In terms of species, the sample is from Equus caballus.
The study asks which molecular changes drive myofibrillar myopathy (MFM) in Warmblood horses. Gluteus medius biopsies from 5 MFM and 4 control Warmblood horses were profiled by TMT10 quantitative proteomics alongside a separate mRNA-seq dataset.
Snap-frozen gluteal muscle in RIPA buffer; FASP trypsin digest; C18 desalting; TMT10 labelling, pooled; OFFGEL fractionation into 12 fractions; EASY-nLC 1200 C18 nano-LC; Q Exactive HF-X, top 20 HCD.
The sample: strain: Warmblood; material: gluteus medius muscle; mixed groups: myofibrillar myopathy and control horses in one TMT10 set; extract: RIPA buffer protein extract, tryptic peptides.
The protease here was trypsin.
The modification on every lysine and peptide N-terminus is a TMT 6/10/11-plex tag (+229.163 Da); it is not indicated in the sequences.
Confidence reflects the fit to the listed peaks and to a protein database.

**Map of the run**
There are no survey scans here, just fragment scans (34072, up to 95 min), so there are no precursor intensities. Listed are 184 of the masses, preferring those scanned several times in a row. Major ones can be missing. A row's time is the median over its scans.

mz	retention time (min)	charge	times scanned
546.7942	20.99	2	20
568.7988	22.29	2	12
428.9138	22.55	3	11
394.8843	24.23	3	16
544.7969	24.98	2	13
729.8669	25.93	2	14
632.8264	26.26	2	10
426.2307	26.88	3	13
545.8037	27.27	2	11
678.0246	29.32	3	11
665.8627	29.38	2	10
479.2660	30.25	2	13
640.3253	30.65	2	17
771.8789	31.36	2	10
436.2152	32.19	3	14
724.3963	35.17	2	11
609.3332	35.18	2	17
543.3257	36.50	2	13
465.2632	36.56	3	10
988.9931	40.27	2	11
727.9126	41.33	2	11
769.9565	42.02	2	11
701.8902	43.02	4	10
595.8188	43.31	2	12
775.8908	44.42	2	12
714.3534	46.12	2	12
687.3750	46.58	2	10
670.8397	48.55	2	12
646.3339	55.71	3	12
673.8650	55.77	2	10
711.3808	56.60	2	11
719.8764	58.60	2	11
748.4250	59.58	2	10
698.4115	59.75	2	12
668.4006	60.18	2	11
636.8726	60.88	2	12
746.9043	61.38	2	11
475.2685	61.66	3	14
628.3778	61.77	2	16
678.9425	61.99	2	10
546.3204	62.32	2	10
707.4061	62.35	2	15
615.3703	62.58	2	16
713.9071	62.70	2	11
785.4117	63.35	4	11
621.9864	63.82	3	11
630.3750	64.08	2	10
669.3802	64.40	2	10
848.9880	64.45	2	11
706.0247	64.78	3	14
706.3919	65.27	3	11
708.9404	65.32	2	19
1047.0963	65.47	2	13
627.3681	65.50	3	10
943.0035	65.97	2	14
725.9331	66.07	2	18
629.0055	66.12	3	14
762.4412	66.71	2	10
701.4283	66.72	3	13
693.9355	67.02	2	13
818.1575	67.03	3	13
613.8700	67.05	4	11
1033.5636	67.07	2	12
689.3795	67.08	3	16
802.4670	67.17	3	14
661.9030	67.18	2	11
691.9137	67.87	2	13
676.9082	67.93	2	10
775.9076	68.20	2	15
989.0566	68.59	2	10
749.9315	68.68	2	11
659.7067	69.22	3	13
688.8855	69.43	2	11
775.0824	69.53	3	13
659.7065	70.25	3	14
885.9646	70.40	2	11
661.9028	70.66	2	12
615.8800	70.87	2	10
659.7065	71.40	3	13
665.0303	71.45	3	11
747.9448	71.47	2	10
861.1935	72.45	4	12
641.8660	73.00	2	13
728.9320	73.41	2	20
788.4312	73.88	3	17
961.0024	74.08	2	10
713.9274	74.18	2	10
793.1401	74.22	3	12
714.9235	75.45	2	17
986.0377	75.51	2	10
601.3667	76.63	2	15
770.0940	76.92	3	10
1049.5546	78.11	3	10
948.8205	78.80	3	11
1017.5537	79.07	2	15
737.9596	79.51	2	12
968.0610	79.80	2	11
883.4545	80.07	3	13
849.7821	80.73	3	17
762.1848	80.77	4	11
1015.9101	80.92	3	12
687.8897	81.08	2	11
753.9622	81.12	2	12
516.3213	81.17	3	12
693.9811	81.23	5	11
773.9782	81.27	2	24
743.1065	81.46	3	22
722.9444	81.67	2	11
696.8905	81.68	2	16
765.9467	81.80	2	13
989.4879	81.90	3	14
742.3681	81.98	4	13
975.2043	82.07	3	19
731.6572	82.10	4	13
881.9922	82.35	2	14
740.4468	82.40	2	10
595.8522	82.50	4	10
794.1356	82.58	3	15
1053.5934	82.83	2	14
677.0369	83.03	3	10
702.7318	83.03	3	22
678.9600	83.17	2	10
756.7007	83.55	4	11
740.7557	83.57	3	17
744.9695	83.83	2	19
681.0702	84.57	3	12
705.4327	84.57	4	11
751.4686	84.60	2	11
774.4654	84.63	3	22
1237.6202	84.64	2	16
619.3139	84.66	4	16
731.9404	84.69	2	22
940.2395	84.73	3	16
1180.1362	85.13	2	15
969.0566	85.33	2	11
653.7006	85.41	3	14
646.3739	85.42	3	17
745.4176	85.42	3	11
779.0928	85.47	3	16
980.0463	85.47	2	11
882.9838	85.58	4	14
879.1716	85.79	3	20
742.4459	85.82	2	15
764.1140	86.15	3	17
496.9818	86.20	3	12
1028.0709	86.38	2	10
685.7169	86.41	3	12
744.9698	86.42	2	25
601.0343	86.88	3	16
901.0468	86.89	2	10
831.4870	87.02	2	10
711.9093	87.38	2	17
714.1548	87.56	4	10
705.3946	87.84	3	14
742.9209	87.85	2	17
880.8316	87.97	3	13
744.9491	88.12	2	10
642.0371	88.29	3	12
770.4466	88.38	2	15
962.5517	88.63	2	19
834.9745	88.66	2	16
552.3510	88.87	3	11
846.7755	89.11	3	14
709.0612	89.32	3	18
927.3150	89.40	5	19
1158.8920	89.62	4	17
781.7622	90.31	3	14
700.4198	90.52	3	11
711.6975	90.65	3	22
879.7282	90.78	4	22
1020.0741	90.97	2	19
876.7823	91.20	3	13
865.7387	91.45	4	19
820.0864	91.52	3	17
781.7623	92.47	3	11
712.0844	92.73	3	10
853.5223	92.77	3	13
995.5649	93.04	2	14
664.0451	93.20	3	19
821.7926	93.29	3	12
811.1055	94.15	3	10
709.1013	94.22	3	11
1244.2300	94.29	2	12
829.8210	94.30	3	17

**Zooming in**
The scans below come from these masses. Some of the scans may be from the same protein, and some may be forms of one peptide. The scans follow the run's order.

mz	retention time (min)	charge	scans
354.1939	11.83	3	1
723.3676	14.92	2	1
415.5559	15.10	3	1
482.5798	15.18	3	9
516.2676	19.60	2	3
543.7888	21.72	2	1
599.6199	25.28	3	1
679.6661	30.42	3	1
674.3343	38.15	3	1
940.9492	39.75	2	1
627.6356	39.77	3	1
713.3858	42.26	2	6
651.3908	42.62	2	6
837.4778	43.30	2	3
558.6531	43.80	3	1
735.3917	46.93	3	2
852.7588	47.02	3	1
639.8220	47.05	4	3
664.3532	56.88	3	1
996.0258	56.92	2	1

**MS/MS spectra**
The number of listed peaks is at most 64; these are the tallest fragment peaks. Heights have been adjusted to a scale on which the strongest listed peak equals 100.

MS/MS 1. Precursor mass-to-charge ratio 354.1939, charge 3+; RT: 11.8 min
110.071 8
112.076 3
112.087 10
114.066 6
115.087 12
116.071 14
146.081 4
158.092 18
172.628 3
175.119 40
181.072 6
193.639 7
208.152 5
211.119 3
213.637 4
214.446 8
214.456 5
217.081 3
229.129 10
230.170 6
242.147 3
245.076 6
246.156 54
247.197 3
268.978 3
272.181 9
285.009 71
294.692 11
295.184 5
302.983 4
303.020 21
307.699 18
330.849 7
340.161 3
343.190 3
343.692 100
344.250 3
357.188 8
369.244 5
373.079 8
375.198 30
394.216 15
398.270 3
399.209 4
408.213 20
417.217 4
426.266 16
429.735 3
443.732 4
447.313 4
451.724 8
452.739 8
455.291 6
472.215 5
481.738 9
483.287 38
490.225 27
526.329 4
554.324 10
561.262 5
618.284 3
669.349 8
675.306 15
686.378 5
Candidate: RGGADEAR
Confidence in the match: 99%
Explained peaks: 175.12 [y1] | 246.16 [y2] | 375.20 [y3] | 490.23 [y4] | 561.26 [y5] | 618.28 [y6] | 675.31 [y7] | 193.64 [b1++] | 686.38 [b5] | 343.69 [b5++] | 408.21 [b6++] | 443.73 [b7++] | 158.09 [y1-NH3] | 229.13 [y2-NH3] | 357.19 [y3-H2O] | 472.22 [y4-H2O] | 426.27 [b2-NH3] | 213.64 [b2-NH3++] | 483.29 [b3-NH3] | 242.15 [b3-NH3++] | 554.32 [b4-NH3] | 669.35 [b5-NH3] | 399.21 [b6-H2O++] | 217.08 [int DE-CO] | 245.08 [int DE] | 112.09 [imm. R-NH3] | 230.17 [tag ion]

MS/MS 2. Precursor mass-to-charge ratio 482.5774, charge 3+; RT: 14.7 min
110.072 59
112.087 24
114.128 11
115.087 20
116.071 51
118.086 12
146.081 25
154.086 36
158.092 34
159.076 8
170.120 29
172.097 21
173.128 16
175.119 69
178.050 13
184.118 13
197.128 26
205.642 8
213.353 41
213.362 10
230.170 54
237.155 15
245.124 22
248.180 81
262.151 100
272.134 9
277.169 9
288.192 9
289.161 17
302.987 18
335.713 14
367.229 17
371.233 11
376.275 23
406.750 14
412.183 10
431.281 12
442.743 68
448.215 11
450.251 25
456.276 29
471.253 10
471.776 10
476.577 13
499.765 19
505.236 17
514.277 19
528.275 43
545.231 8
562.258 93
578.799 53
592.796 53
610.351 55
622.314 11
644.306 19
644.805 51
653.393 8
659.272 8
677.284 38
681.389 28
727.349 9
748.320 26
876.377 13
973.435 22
Candidate: SRPGAADGGGESR
Confidence in the match: 99%
Explained peaks: 175.12 [y1] | 262.15 [y2] | 448.22 [y4] | 505.24 [y5] | 562.26 [y6] | 677.28 [y7] | 748.32 [y8] | 876.38 [y10] | 973.44 [y11] | 237.16 [b2++] | 442.74 [b7++] | 471.25 [b8++] | 499.77 [b9++] | 528.28 [b10++] | 592.80 [b11++] | 158.09 [y1-NH3] | 245.12 [y2-NH3] | 545.23 [y6-NH3] | 659.27 [y7-H2O] | 456.28 [b2-NH3] | 277.17 [b3-NH3++] | 610.35 [b4-NH3] | 681.39 [b5-NH3] | 476.58 [prec-H2O+++] | 412.18 [int PGAAD] | 112.09 [imm. R-NH3] | 230.17 [tag ion]

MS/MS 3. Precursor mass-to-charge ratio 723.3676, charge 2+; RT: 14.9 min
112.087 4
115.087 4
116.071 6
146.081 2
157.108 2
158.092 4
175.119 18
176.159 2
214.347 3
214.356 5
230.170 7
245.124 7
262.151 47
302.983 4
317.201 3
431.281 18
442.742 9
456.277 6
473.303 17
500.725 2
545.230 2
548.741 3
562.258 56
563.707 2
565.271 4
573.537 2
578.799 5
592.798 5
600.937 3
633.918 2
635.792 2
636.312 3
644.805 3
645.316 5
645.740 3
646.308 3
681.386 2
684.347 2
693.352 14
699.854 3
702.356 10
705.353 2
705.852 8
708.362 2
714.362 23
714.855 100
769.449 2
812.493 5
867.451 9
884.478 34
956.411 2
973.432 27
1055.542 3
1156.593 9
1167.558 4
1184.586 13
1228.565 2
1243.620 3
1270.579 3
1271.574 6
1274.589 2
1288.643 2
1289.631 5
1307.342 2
Same neutral mass as scan 2, in a different charge state and at about the same time. Recurring here: scan 2's b7++, b11++, y1, y2, y6 and y11.
Candidate: SRPGAADGGGESR
Confidence in the match: 99%
Explained peaks: 175.12 [y1] | 262.15 [y2] | 562.26 [y6] | 973.43 [y11] | 565.27 [y12++] | 317.20 [b1] | 473.30 [b2] | 769.45 [b6] | 884.48 [b7] | 442.74 [b7++] | 1055.54 [b10] | 1184.59 [b11] | 592.80 [b11++] | 636.31 [b12++] | 157.11 [y1-H2O] | 158.09 [y1-NH3] | 245.12 [y2-NH3] | 545.23 [y6-NH3] | 956.41 [y11-NH3] | 456.28 [b2-NH3] | 681.39 [b5-NH3] | 867.45 [b7-NH3] | 1167.56 [b11-NH3] | 1156.59 [a11] | 714.36 [prec-H2O++] | 714.86 [prec-NH3++] | 112.09 [imm. R-NH3] | 230.17 [tag ion]

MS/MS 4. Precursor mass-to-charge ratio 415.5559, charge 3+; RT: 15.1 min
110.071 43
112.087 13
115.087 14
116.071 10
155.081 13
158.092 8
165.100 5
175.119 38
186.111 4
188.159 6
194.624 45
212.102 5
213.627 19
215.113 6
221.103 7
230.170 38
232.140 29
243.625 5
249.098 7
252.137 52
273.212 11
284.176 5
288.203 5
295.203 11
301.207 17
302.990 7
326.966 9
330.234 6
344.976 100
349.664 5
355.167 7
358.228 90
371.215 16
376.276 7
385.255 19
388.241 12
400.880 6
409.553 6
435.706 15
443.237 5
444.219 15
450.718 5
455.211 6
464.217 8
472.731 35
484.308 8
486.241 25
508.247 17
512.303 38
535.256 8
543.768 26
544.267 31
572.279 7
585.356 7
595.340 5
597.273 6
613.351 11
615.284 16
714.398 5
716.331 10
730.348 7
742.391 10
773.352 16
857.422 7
Candidate: AGPGTEDRGR
Confidence in the match: 99%
Explained peaks: 175.12 [y1] | 232.14 [y2] | 388.24 [y3] | 194.62 [y3++] | 252.14 [y4++] | 444.22 [y8++] | 472.73 [y9++] | 301.21 [b1] | 358.23 [b2] | 512.30 [b4] | 613.35 [b5] | 742.39 [b6] | 857.42 [b7] | 158.09 [y1-NH3] | 215.11 [y2-NH3] | 371.22 [y3-NH3] | 186.11 [y3-NH3++] | 486.24 [y4-NH3] | 243.63 [y4-NH3++] | 615.28 [y5-NH3] | 716.33 [y6-NH3] | 773.35 [y7-NH3] | 435.71 [y8-NH3++] | 464.22 [y9-NH3++] | 595.34 [b5-H2O] | 273.21 [a1] | 330.23 [a2] | 484.31 [a4] | 585.36 [a5] | 714.40 [a6] | 409.55 [prec-H2O+++] | 155.08 [int GP] | 212.10 [int GPG] | 112.09 [imm. R-NH3] | 230.17 [tag ion]

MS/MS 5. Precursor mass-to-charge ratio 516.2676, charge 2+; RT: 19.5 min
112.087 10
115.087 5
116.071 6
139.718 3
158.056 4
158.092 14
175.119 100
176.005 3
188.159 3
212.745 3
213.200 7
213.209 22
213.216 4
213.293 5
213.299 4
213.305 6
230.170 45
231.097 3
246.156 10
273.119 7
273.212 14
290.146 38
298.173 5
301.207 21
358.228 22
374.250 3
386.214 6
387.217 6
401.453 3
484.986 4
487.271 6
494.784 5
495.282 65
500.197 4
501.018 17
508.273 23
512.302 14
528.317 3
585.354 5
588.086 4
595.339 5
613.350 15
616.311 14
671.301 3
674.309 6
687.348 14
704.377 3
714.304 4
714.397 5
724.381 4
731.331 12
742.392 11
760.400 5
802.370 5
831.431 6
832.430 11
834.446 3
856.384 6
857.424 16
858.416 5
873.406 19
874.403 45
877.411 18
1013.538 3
Against scan 4, the neutral mass is about 213.13 Da lighter. The peaks in common include that scan's b1, b2, b4, b5, b6, b7 and y1.
Candidate: AGPGTEDR
Confidence in the match: 99%
Explained peaks: 175.12 [y1] | 290.15 [y2] | 674.31 [y6] | 731.33 [y7] | 301.21 [b1] | 358.23 [b2] | 512.30 [b4] | 613.35 [b5] | 742.39 [b6] | 857.42 [b7] | 158.09 [y1-NH3] | 273.12 [y2-NH3] | 714.30 [y7-NH3] | 595.34 [b5-H2O] | 724.38 [b6-H2O] | 273.21 [a1] | 585.35 [a5] | 714.40 [a6] | 500.20 [int PGTED] | 112.09 [imm. R-NH3] | 230.17 [tag ion]

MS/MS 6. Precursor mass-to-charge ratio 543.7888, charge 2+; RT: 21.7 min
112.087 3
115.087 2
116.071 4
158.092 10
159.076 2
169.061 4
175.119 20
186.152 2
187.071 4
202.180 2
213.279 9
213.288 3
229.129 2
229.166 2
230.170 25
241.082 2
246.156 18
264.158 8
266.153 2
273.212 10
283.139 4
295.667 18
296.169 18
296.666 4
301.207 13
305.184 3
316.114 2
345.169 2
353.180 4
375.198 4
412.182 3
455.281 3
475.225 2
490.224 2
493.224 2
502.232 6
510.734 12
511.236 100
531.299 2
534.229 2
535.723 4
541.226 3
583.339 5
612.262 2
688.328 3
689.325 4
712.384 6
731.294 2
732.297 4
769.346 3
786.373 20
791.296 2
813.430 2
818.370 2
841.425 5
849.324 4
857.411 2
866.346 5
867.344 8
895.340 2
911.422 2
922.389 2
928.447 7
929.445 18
Candidate: APGQEEAR
Confidence in the match: 99%
Explained peaks: 175.12 [y1] | 246.16 [y2] | 375.20 [y3] | 689.33 [y6] | 786.37 [y7] | 301.21 [b1] | 455.28 [b3] | 583.34 [b4] | 712.38 [b5] | 841.43 [b6] | 158.09 [y1-NH3] | 229.13 [y2-NH3] | 769.35 [y7-NH3] | 273.21 [a1] | 813.43 [a6] | 283.14 [int PGQ] | 412.18 [int PGQE] | 541.23 [int PGQEE] | 612.26 [int PGQEEA] | 112.09 [imm. R-NH3] | 230.17 [tag ion]

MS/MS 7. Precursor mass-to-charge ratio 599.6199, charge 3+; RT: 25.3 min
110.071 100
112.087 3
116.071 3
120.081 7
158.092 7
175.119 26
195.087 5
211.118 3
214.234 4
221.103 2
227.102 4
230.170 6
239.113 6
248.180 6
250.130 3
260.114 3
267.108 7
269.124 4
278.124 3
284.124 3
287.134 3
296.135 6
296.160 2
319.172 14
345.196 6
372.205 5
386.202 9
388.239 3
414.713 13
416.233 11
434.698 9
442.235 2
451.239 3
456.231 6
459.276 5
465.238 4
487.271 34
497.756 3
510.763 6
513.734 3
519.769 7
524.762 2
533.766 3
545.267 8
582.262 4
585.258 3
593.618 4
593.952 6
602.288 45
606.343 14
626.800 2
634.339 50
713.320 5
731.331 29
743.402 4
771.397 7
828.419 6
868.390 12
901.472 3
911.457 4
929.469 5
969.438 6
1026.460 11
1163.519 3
Candidate: DAAFHGTHEGPEGSR
Confidence in the match: 99%
Explained peaks: 175.12 [y1] | 319.17 [y3] | 545.27 [y5] | 602.29 [y6] | 731.33 [y7] | 868.39 [y8] | 434.70 [y8++] | 969.44 [y9] | 1026.46 [y10] | 513.73 [y10++] | 1163.52 [y11] | 582.26 [y11++] | 345.20 [b1] | 416.23 [b2] | 487.27 [b3] | 634.34 [b4] | 771.40 [b5] | 386.20 [b5++] | 828.42 [b6] | 414.71 [b6++] | 929.47 [b7] | 465.24 [b7++] | 533.77 [b8++] | 626.80 [b10++] | 158.09 [y1-NH3] | 585.26 [y6-NH3] | 713.32 [y7-H2O] | 911.46 [b7-H2O] | 456.23 [b7-H2O++] | 524.76 [b8-H2O++] | 388.24 [a2] | 459.28 [a3] | 606.34 [a4] | 743.40 [a5] | 901.47 [a7] | 593.62 [prec-H2O+++] | 195.09 [int HG] | 211.12 [int TH-CO] | 221.10 [int TH-H2O] | 227.10 [int PE] | 239.11 [int TH] | 267.11 [int HE] | 278.12 [int HGT-H2O] | 284.12 [int EGP] | 296.14 [int HGT] | 110.07 [imm. H] | 112.09 [imm. R-NH3] | 120.08 [imm. F] | 230.17 [tag ion] | 593.95 [prec-H2O+++ isotope]

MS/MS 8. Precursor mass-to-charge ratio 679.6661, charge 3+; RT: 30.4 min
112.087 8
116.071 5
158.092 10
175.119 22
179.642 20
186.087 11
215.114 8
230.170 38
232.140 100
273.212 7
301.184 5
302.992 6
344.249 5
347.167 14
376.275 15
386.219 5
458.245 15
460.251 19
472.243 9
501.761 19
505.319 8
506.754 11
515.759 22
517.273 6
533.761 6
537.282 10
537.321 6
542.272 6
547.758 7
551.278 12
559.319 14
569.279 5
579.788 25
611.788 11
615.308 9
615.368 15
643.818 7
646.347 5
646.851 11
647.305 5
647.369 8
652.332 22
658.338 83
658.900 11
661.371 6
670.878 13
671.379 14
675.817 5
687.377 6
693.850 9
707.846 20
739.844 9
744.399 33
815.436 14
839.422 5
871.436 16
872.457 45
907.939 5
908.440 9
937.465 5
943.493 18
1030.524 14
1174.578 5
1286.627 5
Candidate: RM(ox)GEGSGSSAGAGQVLDGR
Confidence in the match: 99%
Explained peaks: 175.12 [y1] | 232.14 [y2] | 347.17 [y3] | 460.25 [y4] | 559.32 [y5] | 687.38 [y6] | 744.40 [y7] | 815.44 [y8] | 872.46 [y9] | 943.49 [y10] | 1030.52 [y11] | 1174.58 [y13] | 547.76 [b9++] | 611.79 [b11++] | 647.31 [b12++] | 675.82 [b13++] | 739.84 [b14++] | 158.09 [y1-NH3] | 215.11 [y2-NH3] | 1286.63 [b13-CH4SO] | 658.34 [prec-CH4SO+++] | 186.09 [int GQ] | 112.09 [imm. R-NH3] | 230.17 [tag ion]

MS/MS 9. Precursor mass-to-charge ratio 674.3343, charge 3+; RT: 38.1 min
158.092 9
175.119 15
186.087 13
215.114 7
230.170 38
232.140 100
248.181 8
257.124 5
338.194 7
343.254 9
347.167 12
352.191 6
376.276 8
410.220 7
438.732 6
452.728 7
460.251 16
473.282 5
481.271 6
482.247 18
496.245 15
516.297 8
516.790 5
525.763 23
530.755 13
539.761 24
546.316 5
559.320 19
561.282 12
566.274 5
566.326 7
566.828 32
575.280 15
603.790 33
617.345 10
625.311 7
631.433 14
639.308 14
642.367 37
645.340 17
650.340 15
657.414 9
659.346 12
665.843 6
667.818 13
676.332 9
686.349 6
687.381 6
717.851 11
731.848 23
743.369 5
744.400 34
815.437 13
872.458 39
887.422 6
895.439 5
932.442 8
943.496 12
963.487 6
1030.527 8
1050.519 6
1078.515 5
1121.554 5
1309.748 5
Compared with scan 8, the neutral mass is about 16.00 Da lighter. The peaks in common include scan 8's y4, y5, y6, y7, y8, y9, y10 and y11. Shifted by that mass, divided by the ion's charge: that scan's b9++ to 539.76, b11++ to 603.79, b12++ to 639.31, b13++ to 667.82, b14++ to 731.85.
Candidate: RMGEGSGSSAGAGQVLDGR
Confidence in the match: 99%
Explained peaks: 175.12 [y1] | 232.14 [y2] | 347.17 [y3] | 460.25 [y4] | 559.32 [y5] | 687.38 [y6] | 744.40 [y7] | 815.44 [y8] | 872.46 [y9] | 943.50 [y10] | 1030.53 [y11] | 352.19 [b4++] | 452.73 [b7++] | 496.25 [b8++] | 1078.52 [b9] | 539.76 [b9++] | 575.28 [b10++] | 603.79 [b11++] | 639.31 [b12++] | 667.82 [b13++] | 731.85 [b14++] | 895.44 [b17++] | 158.09 [y1-NH3] | 215.11 [y2-NH3] | 686.35 [b4-NH3] | 743.37 [b5-NH3] | 887.42 [b7-NH3] | 530.76 [b9-H2O++] | 566.27 [b10-H2O++] | 1050.52 [a9] | 186.09 [int GQ] | 257.12 [int AGQ] | 230.17 [tag ion]

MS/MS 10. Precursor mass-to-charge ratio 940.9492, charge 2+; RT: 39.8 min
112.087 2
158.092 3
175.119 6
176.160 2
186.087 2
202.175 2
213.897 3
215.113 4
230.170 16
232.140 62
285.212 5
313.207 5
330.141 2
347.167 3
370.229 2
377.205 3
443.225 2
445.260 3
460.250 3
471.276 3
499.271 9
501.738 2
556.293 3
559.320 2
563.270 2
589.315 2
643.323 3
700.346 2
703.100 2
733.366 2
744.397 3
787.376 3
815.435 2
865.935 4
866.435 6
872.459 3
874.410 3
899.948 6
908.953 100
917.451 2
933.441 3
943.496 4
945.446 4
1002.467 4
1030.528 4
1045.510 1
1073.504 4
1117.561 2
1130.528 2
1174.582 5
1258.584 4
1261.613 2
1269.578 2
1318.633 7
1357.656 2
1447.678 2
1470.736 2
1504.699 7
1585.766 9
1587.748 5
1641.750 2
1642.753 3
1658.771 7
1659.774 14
Against scan 8, this peptide measures about 156.09 Da lighter. Recurring here: that scan's y4, y5, y7, y8, y9, y10, y11 and y13.
Candidate: M(ox)GEGSGSSAGAGQVLDGR
Confidence in the match: 99%
Explained peaks: 175.12 [y1] | 232.14 [y2] | 347.17 [y3] | 460.25 [y4] | 559.32 [y5] | 744.40 [y7] | 815.44 [y8] | 872.46 [y9] | 943.50 [y10] | 1030.53 [y11] | 1117.56 [y12] | 1174.58 [y13] | 1261.61 [y14] | 1318.63 [y15] | 1447.68 [y16] | 1504.70 [y17] | 377.21 [b1] | 563.27 [b3] | 158.09 [y1-NH3] | 215.11 [y2-NH3] | 330.14 [y3-NH3] | 443.23 [y4-NH3] | 370.23 [b2-CH4SO] | 499.27 [b3-CH4SO] | 556.29 [b4-CH4SO] | 643.32 [b5-CH4SO] | 700.35 [b6-CH4SO] | 787.38 [b7-CH4SO] | 874.41 [b8-CH4SO] | 945.45 [b9-CH4SO] | 1002.47 [b10-CH4SO] | 1073.50 [b11-CH4SO] | 1130.53 [b12-CH4SO] | 1258.58 [b13-CH4SO] | 1357.66 [b14-CH4SO] | 1470.74 [b15-CH4SO] | 1585.77 [b16-CH4SO] | 908.95 [prec-CH4SO++] | 186.09 [int GAG] | 112.09 [imm. R-NH3] | 230.17 [tag ion]

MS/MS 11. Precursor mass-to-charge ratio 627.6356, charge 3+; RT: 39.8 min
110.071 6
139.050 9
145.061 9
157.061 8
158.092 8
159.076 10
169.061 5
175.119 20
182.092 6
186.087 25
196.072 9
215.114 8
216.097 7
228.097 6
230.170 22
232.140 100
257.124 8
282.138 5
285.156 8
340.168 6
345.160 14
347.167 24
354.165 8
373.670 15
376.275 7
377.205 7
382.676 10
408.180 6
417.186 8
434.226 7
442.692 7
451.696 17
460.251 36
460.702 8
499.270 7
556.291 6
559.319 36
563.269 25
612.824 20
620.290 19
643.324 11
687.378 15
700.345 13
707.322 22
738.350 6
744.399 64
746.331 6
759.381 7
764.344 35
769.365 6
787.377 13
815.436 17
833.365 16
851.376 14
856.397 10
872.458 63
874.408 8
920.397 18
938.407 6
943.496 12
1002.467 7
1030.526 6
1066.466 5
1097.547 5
Same neutral mass as scan 10, at another charge and at about the same time. The peaks in common include scan 10's y3, y4, y5, y7, y8, y9, y10 and y11.
Candidate: M(ox)GEGSGSSAGAGQVLDGR
Confidence in the match: 99%
Explained peaks: 175.12 [y1] | 232.14 [y2] | 347.17 [y3] | 460.25 [y4] | 559.32 [y5] | 687.38 [y6] | 744.40 [y7] | 815.44 [y8] | 872.46 [y9] | 943.50 [y10] | 1030.53 [y11] | 377.21 [b1] | 434.23 [b2] | 563.27 [b3] | 620.29 [b4] | 707.32 [b5] | 764.34 [b6] | 851.38 [b7] | 938.41 [b8] | 1066.47 [b10] | 158.09 [y1-NH3] | 215.11 [y2-NH3] | 499.27 [b3-CH4SO] | 556.29 [b4-CH4SO] | 643.32 [b5-CH4SO] | 700.35 [b6-CH4SO] | 746.33 [b6-H2O] | 787.38 [b7-CH4SO] | 833.37 [b7-H2O] | 874.41 [b8-CH4SO] | 920.40 [b8-H2O] | 1002.47 [b10-CH4SO] | 145.06 [int GS] | 159.08 [int SA] | 186.09 [int GQ] | 216.10 [int SAG] | 257.12 [int AGQ] | 285.16 [int GQV] | 230.17 [tag ion]

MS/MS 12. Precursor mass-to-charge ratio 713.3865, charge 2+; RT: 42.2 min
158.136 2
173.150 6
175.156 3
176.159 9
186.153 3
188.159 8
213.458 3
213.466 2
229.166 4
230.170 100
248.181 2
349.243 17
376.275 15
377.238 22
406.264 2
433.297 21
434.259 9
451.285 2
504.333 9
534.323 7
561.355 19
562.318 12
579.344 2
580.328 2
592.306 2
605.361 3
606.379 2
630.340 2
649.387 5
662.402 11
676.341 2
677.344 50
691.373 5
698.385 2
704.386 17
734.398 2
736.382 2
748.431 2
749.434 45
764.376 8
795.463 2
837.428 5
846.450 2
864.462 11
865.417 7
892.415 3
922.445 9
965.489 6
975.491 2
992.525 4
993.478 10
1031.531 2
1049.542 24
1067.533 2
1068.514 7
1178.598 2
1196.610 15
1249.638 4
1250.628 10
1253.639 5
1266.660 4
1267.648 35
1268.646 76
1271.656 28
Candidate: FGQDSTGAGK
Confidence in the match: 99%
Explained peaks: 376.28 [y1] | 433.30 [y2] | 504.33 [y3] | 561.36 [y4] | 662.40 [y5] | 749.43 [y6] | 864.46 [y7] | 992.53 [y8] | 1049.54 [y9] | 377.24 [b1] | 434.26 [b2] | 562.32 [b3] | 677.34 [b4] | 764.38 [b5] | 865.42 [b6] | 922.45 [b7] | 993.48 [b8] | 846.45 [y7-H2O] | 1031.53 [y9-H2O] | 349.24 [a1] | 406.26 [a2] | 534.32 [a3] | 736.38 [a5] | 837.43 [a6] | 965.49 [a8] | 704.39 [prec-H2O++] | 230.17 [tag ion]

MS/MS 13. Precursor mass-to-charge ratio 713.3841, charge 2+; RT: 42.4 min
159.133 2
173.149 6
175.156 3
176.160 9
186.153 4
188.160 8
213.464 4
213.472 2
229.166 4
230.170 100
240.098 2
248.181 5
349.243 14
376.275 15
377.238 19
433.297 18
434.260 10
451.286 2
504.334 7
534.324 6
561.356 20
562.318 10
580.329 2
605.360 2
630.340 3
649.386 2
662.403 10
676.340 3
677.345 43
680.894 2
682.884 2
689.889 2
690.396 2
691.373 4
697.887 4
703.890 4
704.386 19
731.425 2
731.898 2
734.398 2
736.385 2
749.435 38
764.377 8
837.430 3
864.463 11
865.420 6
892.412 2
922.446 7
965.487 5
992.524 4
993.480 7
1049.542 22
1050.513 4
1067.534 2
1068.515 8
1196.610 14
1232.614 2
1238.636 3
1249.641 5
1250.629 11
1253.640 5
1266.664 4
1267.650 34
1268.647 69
Same precursor as scan 12 and at about the same time. The peaks in common include scan 12's y2, y3, y4, y5, y6, y7, y8 and y9.
Candidate: FGQDSTGAGK
Confidence in the match: 99%
Explained peaks: 376.28 [y1] | 433.30 [y2] | 504.33 [y3] | 561.36 [y4] | 662.40 [y5] | 749.44 [y6] | 864.46 [y7] | 992.52 [y8] | 1049.54 [y9] | 377.24 [b1] | 434.26 [b2] | 562.32 [b3] | 677.35 [b4] | 764.38 [b5] | 865.42 [b6] | 922.45 [b7] | 993.48 [b8] | 1050.51 [b9] | 731.43 [y6-H2O] | 349.24 [a1] | 534.32 [a3] | 736.39 [a5] | 837.43 [a6] | 965.49 [a8] | 704.39 [prec-H2O++] | 230.17 [tag ion]

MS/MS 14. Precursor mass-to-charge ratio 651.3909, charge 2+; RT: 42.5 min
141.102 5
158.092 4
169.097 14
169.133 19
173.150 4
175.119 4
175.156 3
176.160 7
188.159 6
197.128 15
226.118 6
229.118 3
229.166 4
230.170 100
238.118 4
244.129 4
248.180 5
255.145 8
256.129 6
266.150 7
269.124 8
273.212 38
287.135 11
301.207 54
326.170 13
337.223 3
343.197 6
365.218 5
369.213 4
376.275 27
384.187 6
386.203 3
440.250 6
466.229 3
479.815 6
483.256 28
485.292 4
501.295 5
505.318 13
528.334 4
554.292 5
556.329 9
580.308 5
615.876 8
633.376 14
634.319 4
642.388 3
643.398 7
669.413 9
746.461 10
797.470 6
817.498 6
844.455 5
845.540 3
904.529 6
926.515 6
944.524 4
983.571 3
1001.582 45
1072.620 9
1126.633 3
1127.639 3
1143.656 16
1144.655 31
Candidate: APSALQEK
Confidence in the match: 99%
Explained peaks: 376.28 [y1] | 505.32 [y2] | 633.38 [y3] | 746.46 [y4] | 817.50 [y5] | 904.53 [y6] | 1001.58 [y7] | 501.30 [y7++] | 301.21 [b1] | 485.29 [b3] | 556.33 [b4] | 669.41 [b5] | 797.47 [b6] | 926.52 [b7] | 365.22 [y4-NH3++] | 983.57 [y7-H2O] | 273.21 [a1] | 528.33 [a4] | 642.39 [prec-H2O++] | 238.12 [int PSA-H2O] | 256.13 [int PSA] | 369.21 [int PSAL] | 230.17 [tag ion]

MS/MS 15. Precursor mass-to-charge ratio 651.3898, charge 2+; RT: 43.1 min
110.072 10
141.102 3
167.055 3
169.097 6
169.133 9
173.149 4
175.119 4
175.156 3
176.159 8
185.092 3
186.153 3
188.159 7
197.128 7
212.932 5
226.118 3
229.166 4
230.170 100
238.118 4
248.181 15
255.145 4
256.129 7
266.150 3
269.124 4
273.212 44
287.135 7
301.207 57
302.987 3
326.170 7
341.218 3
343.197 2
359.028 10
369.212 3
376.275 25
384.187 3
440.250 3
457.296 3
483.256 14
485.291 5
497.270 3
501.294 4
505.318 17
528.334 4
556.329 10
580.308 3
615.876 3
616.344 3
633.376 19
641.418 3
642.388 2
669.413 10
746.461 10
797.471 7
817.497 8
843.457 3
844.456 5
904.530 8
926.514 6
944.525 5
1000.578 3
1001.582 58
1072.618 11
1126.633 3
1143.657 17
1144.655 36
The same precursor as scan 14. Recurring here: that scan's y1, y2, y3, y4, y5, y6, y7 and y7++.
Candidate: APSALQEK
Confidence in the match: 99%
Explained peaks: 376.28 [y1] | 505.32 [y2] | 633.38 [y3] | 746.46 [y4] | 817.50 [y5] | 904.53 [y6] | 1001.58 [y7] | 501.29 [y7++] | 301.21 [b1] | 485.29 [b3] | 556.33 [b4] | 669.41 [b5] | 797.47 [b6] | 926.51 [b7] | 616.34 [y3-NH3] | 273.21 [a1] | 457.30 [a3] | 528.33 [a4] | 641.42 [a5] | 642.39 [prec-H2O++] | 185.09 [int PS] | 238.12 [int PSA-H2O] | 256.13 [int PSA] | 369.21 [int PSAL] | 497.27 [int PSALQ] | 230.17 [tag ion]

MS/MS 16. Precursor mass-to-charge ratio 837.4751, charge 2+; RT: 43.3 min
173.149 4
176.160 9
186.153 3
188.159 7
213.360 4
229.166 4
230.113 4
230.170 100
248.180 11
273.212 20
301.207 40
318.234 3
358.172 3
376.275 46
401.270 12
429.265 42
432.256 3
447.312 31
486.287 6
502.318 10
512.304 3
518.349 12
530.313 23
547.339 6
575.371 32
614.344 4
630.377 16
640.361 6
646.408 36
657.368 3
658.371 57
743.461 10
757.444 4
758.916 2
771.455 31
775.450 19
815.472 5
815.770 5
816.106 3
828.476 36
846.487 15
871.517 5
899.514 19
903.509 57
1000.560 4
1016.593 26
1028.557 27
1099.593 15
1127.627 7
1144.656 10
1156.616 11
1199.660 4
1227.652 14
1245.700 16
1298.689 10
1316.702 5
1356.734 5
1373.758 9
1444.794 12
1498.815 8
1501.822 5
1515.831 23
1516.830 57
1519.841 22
Candidate: AQTQLGAEAGAAK
Confidence in the match: 99%
Explained peaks: 376.28 [y1] | 447.31 [y2] | 518.35 [y3] | 575.37 [y4] | 646.41 [y5] | 775.45 [y6] | 846.49 [y7] | 903.51 [y8] | 1016.59 [y9] | 1144.66 [y10] | 1245.70 [y11] | 1373.76 [y12] | 301.21 [b1] | 429.27 [b2] | 530.31 [b3] | 658.37 [b4] | 771.46 [b5] | 828.48 [b6] | 899.51 [b7] | 1028.56 [b8] | 1099.59 [b9] | 1156.62 [b10] | 1227.65 [b11] | 1298.69 [b12] | 757.44 [y6-H2O] | 1127.63 [y10-NH3] | 614.34 [y11-H2O++] | 1356.73 [y12-NH3] | 512.30 [b3-H2O] | 640.36 [b4-H2O] | 273.21 [a1] | 401.27 [a2] | 502.32 [a3] | 630.38 [a4] | 743.46 [a5] | 871.52 [a7] | 1000.56 [a8] | 1199.66 [a11] | 230.11 [int QT] | 358.17 [int QTQ] | 230.17 [tag ion]

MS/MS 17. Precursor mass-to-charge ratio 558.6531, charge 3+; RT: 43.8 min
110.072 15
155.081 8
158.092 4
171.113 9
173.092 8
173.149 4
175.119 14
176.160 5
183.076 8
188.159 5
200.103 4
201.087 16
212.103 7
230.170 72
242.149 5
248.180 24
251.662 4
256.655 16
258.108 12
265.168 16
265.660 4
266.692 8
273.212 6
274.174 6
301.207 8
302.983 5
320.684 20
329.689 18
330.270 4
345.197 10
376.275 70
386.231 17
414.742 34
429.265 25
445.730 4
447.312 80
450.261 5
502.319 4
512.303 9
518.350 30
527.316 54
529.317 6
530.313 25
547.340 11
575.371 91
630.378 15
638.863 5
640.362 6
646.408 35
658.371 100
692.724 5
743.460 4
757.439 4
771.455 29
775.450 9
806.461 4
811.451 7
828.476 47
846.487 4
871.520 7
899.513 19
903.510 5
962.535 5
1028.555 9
The same neutral mass as scan 16, at another charge. Shared peaks include that scan's y1, y2, y3, y4, y5, y6, y7 and y8.
Candidate: AQTQLGAEAGAAK
Confidence in the match: 99%
Explained peaks: 376.28 [y1] | 447.31 [y2] | 518.35 [y3] | 575.37 [y4] | 646.41 [y5] | 775.45 [y6] | 846.49 [y7] | 903.51 [y8] | 301.21 [b1] | 429.27 [b2] | 530.31 [b3] | 658.37 [b4] | 771.46 [b5] | 828.48 [b6] | 899.51 [b7] | 1028.56 [b8] | 757.44 [y6-H2O] | 414.74 [y7-H2O++] | 512.30 [b3-H2O] | 640.36 [b4-H2O] | 811.45 [b6-NH3] | 273.21 [a1] | 502.32 [a3] | 630.38 [a4] | 743.46 [a5] | 871.52 [a7] | 171.11 [int LG] | 173.09 [int AE-CO] | 183.08 [int AE-H2O] | 200.10 [int AGA] | 201.09 [int AE] | 242.15 [int QL] | 258.11 [int GAE] | 230.17 [tag ion]

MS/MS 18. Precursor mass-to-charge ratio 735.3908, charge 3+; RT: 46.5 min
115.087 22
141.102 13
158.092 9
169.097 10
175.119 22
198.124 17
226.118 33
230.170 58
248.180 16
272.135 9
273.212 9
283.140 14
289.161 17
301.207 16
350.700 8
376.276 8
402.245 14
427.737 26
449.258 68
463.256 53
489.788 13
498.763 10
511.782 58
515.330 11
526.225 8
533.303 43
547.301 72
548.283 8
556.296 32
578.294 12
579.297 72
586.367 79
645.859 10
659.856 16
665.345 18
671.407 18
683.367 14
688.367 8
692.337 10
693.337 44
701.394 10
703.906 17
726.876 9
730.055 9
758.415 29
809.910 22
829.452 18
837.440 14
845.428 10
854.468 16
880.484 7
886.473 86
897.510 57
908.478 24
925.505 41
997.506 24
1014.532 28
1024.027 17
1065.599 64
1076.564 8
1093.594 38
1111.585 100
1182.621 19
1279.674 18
Candidate: GREAGPGAPAPQGAGDALLGGR
Confidence in the match: 99%
Explained peaks: 175.12 [y1] | 289.16 [y3] | 402.25 [y4] | 515.33 [y5] | 586.37 [y6] | 701.39 [y7] | 758.42 [y8] | 829.45 [y9] | 886.47 [y10] | 1014.53 [y11] | 1111.59 [y12] | 556.30 [y12++] | 1182.62 [y13] | 1279.67 [y14] | 350.70 [b5++] | 854.47 [b7] | 427.74 [b7++] | 925.51 [b8] | 463.26 [b8++] | 511.78 [b9++] | 1093.59 [b10] | 547.30 [b10++] | 659.86 [b12++] | 688.37 [b13++] | 809.91 [b16++] | 845.43 [b17++] | 158.09 [y1-NH3] | 272.14 [y3-NH3] | 997.51 [y11-NH3] | 498.76 [y11-H2O++] | 683.37 [b5-NH3] | 837.44 [b7-NH3] | 908.48 [b8-NH3] | 1076.56 [b10-NH3] | 897.51 [a8] | 1065.60 [a10] | 141.10 [int AP-CO] | 169.10 [int AP] | 198.12 [int PQ-CO] | 226.12 [int PQ] | 283.14 [int PQG] | 526.23 [int PQGAGD] | 230.17 [tag ion]

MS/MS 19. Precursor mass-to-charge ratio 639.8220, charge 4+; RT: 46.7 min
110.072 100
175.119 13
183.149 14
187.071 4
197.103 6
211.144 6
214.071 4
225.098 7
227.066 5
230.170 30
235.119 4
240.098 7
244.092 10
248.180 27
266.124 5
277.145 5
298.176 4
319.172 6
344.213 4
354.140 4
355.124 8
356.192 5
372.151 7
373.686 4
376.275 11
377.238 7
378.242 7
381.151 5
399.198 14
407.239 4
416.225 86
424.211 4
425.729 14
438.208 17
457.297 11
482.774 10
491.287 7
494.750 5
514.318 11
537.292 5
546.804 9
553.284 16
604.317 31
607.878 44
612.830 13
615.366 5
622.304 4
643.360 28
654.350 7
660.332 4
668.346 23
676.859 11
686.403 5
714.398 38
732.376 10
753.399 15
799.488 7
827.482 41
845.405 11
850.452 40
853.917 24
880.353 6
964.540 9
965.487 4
Candidate: GGLGEALHQDQQQDPLSHPGSR
Confidence in the match: 99%
Explained peaks: 175.12 [y1] | 319.17 [y3] | 416.23 [y4] | 553.28 [y5] | 277.15 [y5++] | 753.40 [y7] | 850.45 [y8] | 425.73 [y8++] | 965.49 [y9] | 344.21 [b2] | 457.30 [b3] | 514.32 [b4] | 643.36 [b5] | 714.40 [b6] | 827.48 [b7] | 964.54 [b8] | 482.77 [b8++] | 546.80 [b9++] | 604.32 [b10++] | 668.35 [b11++] | 732.38 [b12++] | 853.92 [b14++] | 399.20 [y4-NH3] | 622.30 [y6-H2O] | 845.41 [b14-NH3++] | 615.37 [a5] | 686.40 [a6] | 799.49 [a7] | 183.15 [int PL-CO] | 187.07 [int GE] | 197.10 [int SH-CO] | 211.14 [int PL] | 225.10 [int SH] | 235.12 [int HP] | 244.09 [int QD] | 266.12 [int HQ] | 298.18 [int PLS] | 372.15 [int QDQ] | 381.15 [int HQD] | 110.07 [imm. H] | 230.17 [tag ion]

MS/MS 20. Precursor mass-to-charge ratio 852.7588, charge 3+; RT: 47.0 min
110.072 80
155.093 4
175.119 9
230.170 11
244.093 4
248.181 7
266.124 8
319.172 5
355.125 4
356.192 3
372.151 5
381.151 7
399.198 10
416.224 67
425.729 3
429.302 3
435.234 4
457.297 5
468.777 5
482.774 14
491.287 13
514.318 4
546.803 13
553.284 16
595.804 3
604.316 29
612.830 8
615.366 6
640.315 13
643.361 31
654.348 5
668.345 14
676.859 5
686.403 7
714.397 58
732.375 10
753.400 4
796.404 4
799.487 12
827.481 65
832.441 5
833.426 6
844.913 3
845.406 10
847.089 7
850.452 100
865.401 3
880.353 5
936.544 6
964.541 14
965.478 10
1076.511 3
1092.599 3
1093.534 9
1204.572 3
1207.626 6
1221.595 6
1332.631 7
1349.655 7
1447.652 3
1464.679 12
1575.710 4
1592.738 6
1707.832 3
Same neutral mass as scan 19, at another charge and at about the same time. The peaks in common include scan 19's y1, y3, y4, y5, y7, y8, y8++ and y9.
Candidate: GGLGEALHQDQQQDPLSHPGSR
Confidence in the match: 99%
Explained peaks: 175.12 [y1] | 319.17 [y3] | 416.22 [y4] | 553.28 [y5] | 640.32 [y6] | 753.40 [y7] | 850.45 [y8] | 425.73 [y8++] | 965.48 [y9] | 1093.53 [y10] | 1221.60 [y11] | 1349.66 [y12] | 1464.68 [y13] | 1592.74 [y14] | 865.40 [y15++] | 457.30 [b3] | 514.32 [b4] | 643.36 [b5] | 714.40 [b6] | 827.48 [b7] | 964.54 [b8] | 482.77 [b8++] | 1092.60 [b9] | 546.80 [b9++] | 1207.63 [b10] | 604.32 [b10++] | 668.35 [b11++] | 732.38 [b12++] | 796.40 [b13++] | 399.20 [y4-NH3] | 832.44 [y8-H2O] | 833.43 [y8-NH3] | 1076.51 [y10-NH3] | 1204.57 [y11-NH3] | 1332.63 [y12-NH3] | 1447.65 [y13-NH3] | 1575.71 [y14-NH3] | 595.80 [b10-NH3++] | 844.91 [b14-H2O++] | 845.41 [b14-NH3++] | 429.30 [a3] | 615.37 [a5] | 686.40 [a6] | 799.49 [a7] | 936.54 [a8] | 847.09 [prec-NH3+++] | 244.09 [int QD] | 266.12 [int HQ] | 372.15 [int QDQ] | 381.15 [int HQD] | 435.23 [int PLSH] | 110.07 [imm. H] | 230.17 [tag ion]

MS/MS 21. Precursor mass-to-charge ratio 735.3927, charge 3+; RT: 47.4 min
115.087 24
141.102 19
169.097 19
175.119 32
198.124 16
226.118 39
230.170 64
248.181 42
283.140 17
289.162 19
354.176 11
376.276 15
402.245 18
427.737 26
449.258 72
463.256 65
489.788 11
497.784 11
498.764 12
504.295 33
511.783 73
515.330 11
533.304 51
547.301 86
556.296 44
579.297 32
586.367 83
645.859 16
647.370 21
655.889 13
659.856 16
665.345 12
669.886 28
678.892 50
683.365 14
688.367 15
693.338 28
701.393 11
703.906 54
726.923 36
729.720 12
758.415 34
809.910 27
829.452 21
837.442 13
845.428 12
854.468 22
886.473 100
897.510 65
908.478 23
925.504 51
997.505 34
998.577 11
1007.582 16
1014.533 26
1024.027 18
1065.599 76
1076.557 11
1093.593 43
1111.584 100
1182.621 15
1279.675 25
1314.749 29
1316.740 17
Same precursor as scan 18. Recurring here: scan 18's y8, y9, y10, y11, y12, y12++, y13 and y14.
Candidate: GREAGPGAPAPQGAGDALLGGR
Confidence in the match: 99%
Explained peaks: 175.12 [y1] | 289.16 [y3] | 402.25 [y4] | 515.33 [y5] | 586.37 [y6] | 701.39 [y7] | 758.42 [y8] | 829.45 [y9] | 886.47 [y10] | 1014.53 [y11] | 1111.58 [y12] | 556.30 [y12++] | 1182.62 [y13] | 1279.68 [y14] | 854.47 [b7] | 427.74 [b7++] | 925.50 [b8] | 463.26 [b8++] | 511.78 [b9++] | 1093.59 [b10] | 547.30 [b10++] | 659.86 [b12++] | 688.37 [b13++] | 809.91 [b16++] | 845.43 [b17++] | 997.51 [y11-NH3] | 498.76 [y11-H2O++] | 683.37 [b5-NH3] | 837.44 [b7-NH3] | 908.48 [b8-NH3] | 897.51 [a8] | 1065.60 [a10] | 729.72 [prec-NH3+++] | 141.10 [int AP-CO] | 169.10 [int AP] | 198.12 [int PQ-CO] | 226.12 [int PQ] | 283.14 [int PQG] | 354.18 [int APQG] | 230.17 [tag ion]

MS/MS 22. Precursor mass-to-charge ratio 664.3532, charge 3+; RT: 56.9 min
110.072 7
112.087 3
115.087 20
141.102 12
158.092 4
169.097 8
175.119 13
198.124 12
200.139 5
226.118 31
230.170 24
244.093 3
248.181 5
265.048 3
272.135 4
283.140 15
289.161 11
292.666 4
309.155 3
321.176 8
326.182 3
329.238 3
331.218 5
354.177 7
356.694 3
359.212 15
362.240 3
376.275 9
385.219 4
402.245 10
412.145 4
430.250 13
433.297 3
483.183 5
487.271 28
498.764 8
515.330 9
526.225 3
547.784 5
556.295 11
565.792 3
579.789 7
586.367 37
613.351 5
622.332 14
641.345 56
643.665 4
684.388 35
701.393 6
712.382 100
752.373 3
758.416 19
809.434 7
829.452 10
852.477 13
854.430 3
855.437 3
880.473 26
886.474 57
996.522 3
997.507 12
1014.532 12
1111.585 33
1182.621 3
Against scan 18, the neutral mass is about 213.11 Da lighter. Shared peaks include scan 18's y7, y8, y9, y10, y11, y12, y12++ and y13. Shifted by that mass: that scan's b7 to 641.35 (b5 here), b8 to 712.38 (b6 here), b10 to 880.47 (b8 here).
Candidate: EAGPGAPAPQGAGDALLGGR
Confidence in the match: 99%
Explained peaks: 175.12 [y1] | 289.16 [y3] | 402.25 [y4] | 515.33 [y5] | 586.37 [y6] | 701.39 [y7] | 758.42 [y8] | 829.45 [y9] | 886.47 [y10] | 1014.53 [y11] | 1111.59 [y12] | 556.30 [y12++] | 1182.62 [y13] | 359.21 [b1] | 430.25 [b2] | 487.27 [b3] | 641.35 [b5] | 712.38 [b6] | 809.43 [b7] | 880.47 [b8] | 158.09 [y1-NH3] | 272.14 [y3-NH3] | 385.22 [y4-NH3] | 996.52 [y11-H2O] | 997.51 [y11-NH3] | 498.76 [y11-H2O++] | 547.78 [y12-NH3++] | 331.22 [a1] | 613.35 [a5] | 684.39 [a6] | 852.48 [a8] | 141.10 [int AP-CO] | 169.10 [int AP] | 198.12 [int PQ-CO] | 226.12 [int PQ] | 244.09 [int AGD] | 283.14 [int PQG] | 354.18 [int APQG] | 526.23 [int PQGAGD] | 112.09 [imm. R-NH3] | 230.17 [tag ion]

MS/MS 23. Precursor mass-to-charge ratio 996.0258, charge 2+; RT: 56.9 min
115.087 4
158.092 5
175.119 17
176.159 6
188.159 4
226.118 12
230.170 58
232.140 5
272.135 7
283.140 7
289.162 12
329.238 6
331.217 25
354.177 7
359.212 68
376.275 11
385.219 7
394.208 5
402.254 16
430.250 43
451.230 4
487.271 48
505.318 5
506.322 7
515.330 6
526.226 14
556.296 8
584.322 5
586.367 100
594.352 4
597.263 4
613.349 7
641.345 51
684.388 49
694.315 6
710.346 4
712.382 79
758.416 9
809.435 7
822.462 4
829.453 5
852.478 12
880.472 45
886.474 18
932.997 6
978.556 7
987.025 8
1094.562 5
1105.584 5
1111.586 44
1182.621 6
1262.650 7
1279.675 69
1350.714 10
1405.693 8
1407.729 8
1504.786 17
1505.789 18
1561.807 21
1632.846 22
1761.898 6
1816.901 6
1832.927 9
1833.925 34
The same neutral mass as scan 22, at another charge and at about the same time. Recurring here: that scan's y5, y6, y8, y9, y10, y12, y12++ and y13.
Candidate: EAGPGAPAPQGAGDALLGGR
Confidence in the match: 99%
Explained peaks: 175.12 [y1] | 232.14 [y2] | 289.16 [y3] | 515.33 [y5] | 586.37 [y6] | 758.42 [y8] | 829.45 [y9] | 886.47 [y10] | 1111.59 [y12] | 556.30 [y12++] | 1182.62 [y13] | 1279.68 [y14] | 1350.71 [y15] | 1407.73 [y16] | 1504.79 [y17] | 1561.81 [y18] | 1632.85 [y19] | 359.21 [b1] | 430.25 [b2] | 487.27 [b3] | 584.32 [b4] | 641.35 [b5] | 712.38 [b6] | 809.44 [b7] | 880.47 [b8] | 1105.58 [b10] | 1405.69 [b14] | 158.09 [y1-NH3] | 272.14 [y3-NH3] | 385.22 [y4-NH3] | 1094.56 [y12-NH3] | 1262.65 [y14-NH3] | 331.22 [a1] | 613.35 [a5] | 684.39 [a6] | 852.48 [a8] | 987.03 [prec-H2O++] | 226.12 [int PQ] | 283.14 [int PQG] | 354.18 [int APQG] | 394.21 [int PAPQ] | 451.23 [int PAPQG] | 526.23 [int PQGAGD] | 230.17 [tag ion] | 1505.79 [y17 isotope]

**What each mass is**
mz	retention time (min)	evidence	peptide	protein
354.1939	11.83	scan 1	RGGADEAR	Immunoglobulin-like and fibronectin type III domain-containing protein 1 (A0A3Q2HDI2)
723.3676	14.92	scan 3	SRPGAADGGGESR	Immunoglobulin-like and fibronectin type III domain-containing protein 1 (A0A3Q2HDI2)
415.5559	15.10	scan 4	AGPGTEDRGR	Immunoglobulin-like and fibronectin type III domain-containing protein 1 (A0A3Q2HDI2)
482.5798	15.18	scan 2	SRPGAADGGGESR	Immunoglobulin-like and fibronectin type III domain-containing protein 1 (A0A3Q2HDI2)
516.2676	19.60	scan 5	AGPGTEDR	Immunoglobulin-like and fibronectin type III domain-containing protein 1 (A0A3Q2HDI2)
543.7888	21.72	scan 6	APGQEEAR	Immunoglobulin-like and fibronectin type III domain-containing protein 1 (A0A3Q2HDI2)
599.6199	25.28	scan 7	DAAFHGTHEGPEGSR	Immunoglobulin-like and fibronectin type III domain-containing protein 1 (A0A3Q2HDI2)
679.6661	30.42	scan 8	RM(ox)GEGSGSSAGAGQVLDGR	Immunoglobulin-like and fibronectin type III domain-containing protein 1 (A0A3Q2HDI2)
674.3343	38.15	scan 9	RMGEGSGSSAGAGQVLDGR	Immunoglobulin-like and fibronectin type III domain-containing protein 1 (A0A3Q2HDI2)
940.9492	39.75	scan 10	M(ox)GEGSGSSAGAGQVLDGR	Immunoglobulin-like and fibronectin type III domain-containing protein 1 (A0A3Q2HDI2)
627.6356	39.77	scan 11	M(ox)GEGSGSSAGAGQVLDGR	Immunoglobulin-like and fibronectin type III domain-containing protein 1 (A0A3Q2HDI2)
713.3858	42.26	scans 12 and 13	FGQDSTGAGK	Immunoglobulin-like and fibronectin type III domain-containing protein 1 (A0A3Q2HDI2)
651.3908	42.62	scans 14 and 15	APSALQEK	Immunoglobulin-like and fibronectin type III domain-containing protein 1 (A0A3Q2HDI2)
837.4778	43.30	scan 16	AQTQLGAEAGAAK	Immunoglobulin-like and fibronectin type III domain-containing protein 1 (A0A3Q2HDI2)
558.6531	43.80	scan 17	AQTQLGAEAGAAK	Immunoglobulin-like and fibronectin type III domain-containing protein 1 (A0A3Q2HDI2)
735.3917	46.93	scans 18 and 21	GREAGPGAPAPQGAGDALLGGR	Immunoglobulin-like and fibronectin type III domain-containing protein 1 (A0A3Q2HDI2)
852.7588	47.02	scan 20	GGLGEALHQDQQQDPLSHPGSR	Immunoglobulin-like and fibronectin type III domain-containing protein 1 (A0A3Q2HDI2)
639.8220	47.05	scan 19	GGLGEALHQDQQQDPLSHPGSR	Immunoglobulin-like and fibronectin type III domain-containing protein 1 (A0A3Q2HDI2)
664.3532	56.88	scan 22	EAGPGAPAPQGAGDALLGGR	Immunoglobulin-like and fibronectin type III domain-containing protein 1 (A0A3Q2HDI2)
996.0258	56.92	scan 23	EAGPGAPAPQGAGDALLGGR	Immunoglobulin-like and fibronectin type III domain-containing protein 1 (A0A3Q2HDI2)

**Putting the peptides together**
- Scans 1, 2, 3, 4, 5, 6, 7, 8, 9, 10, 11, 12, 13, 14, 15, 16, 17, 18, 19, 20, 21, 22 and 23: 14 peptides of Immunoglobulin-like and fibronectin type III domain-containing protein 1 (A0A3Q2HDI2). These scans cover residues 1488-1536, 1545-1557, 1568-1577, 1584-1606, 1611-1618, 1753-1773 and 1785-1806 of its 2645 residues.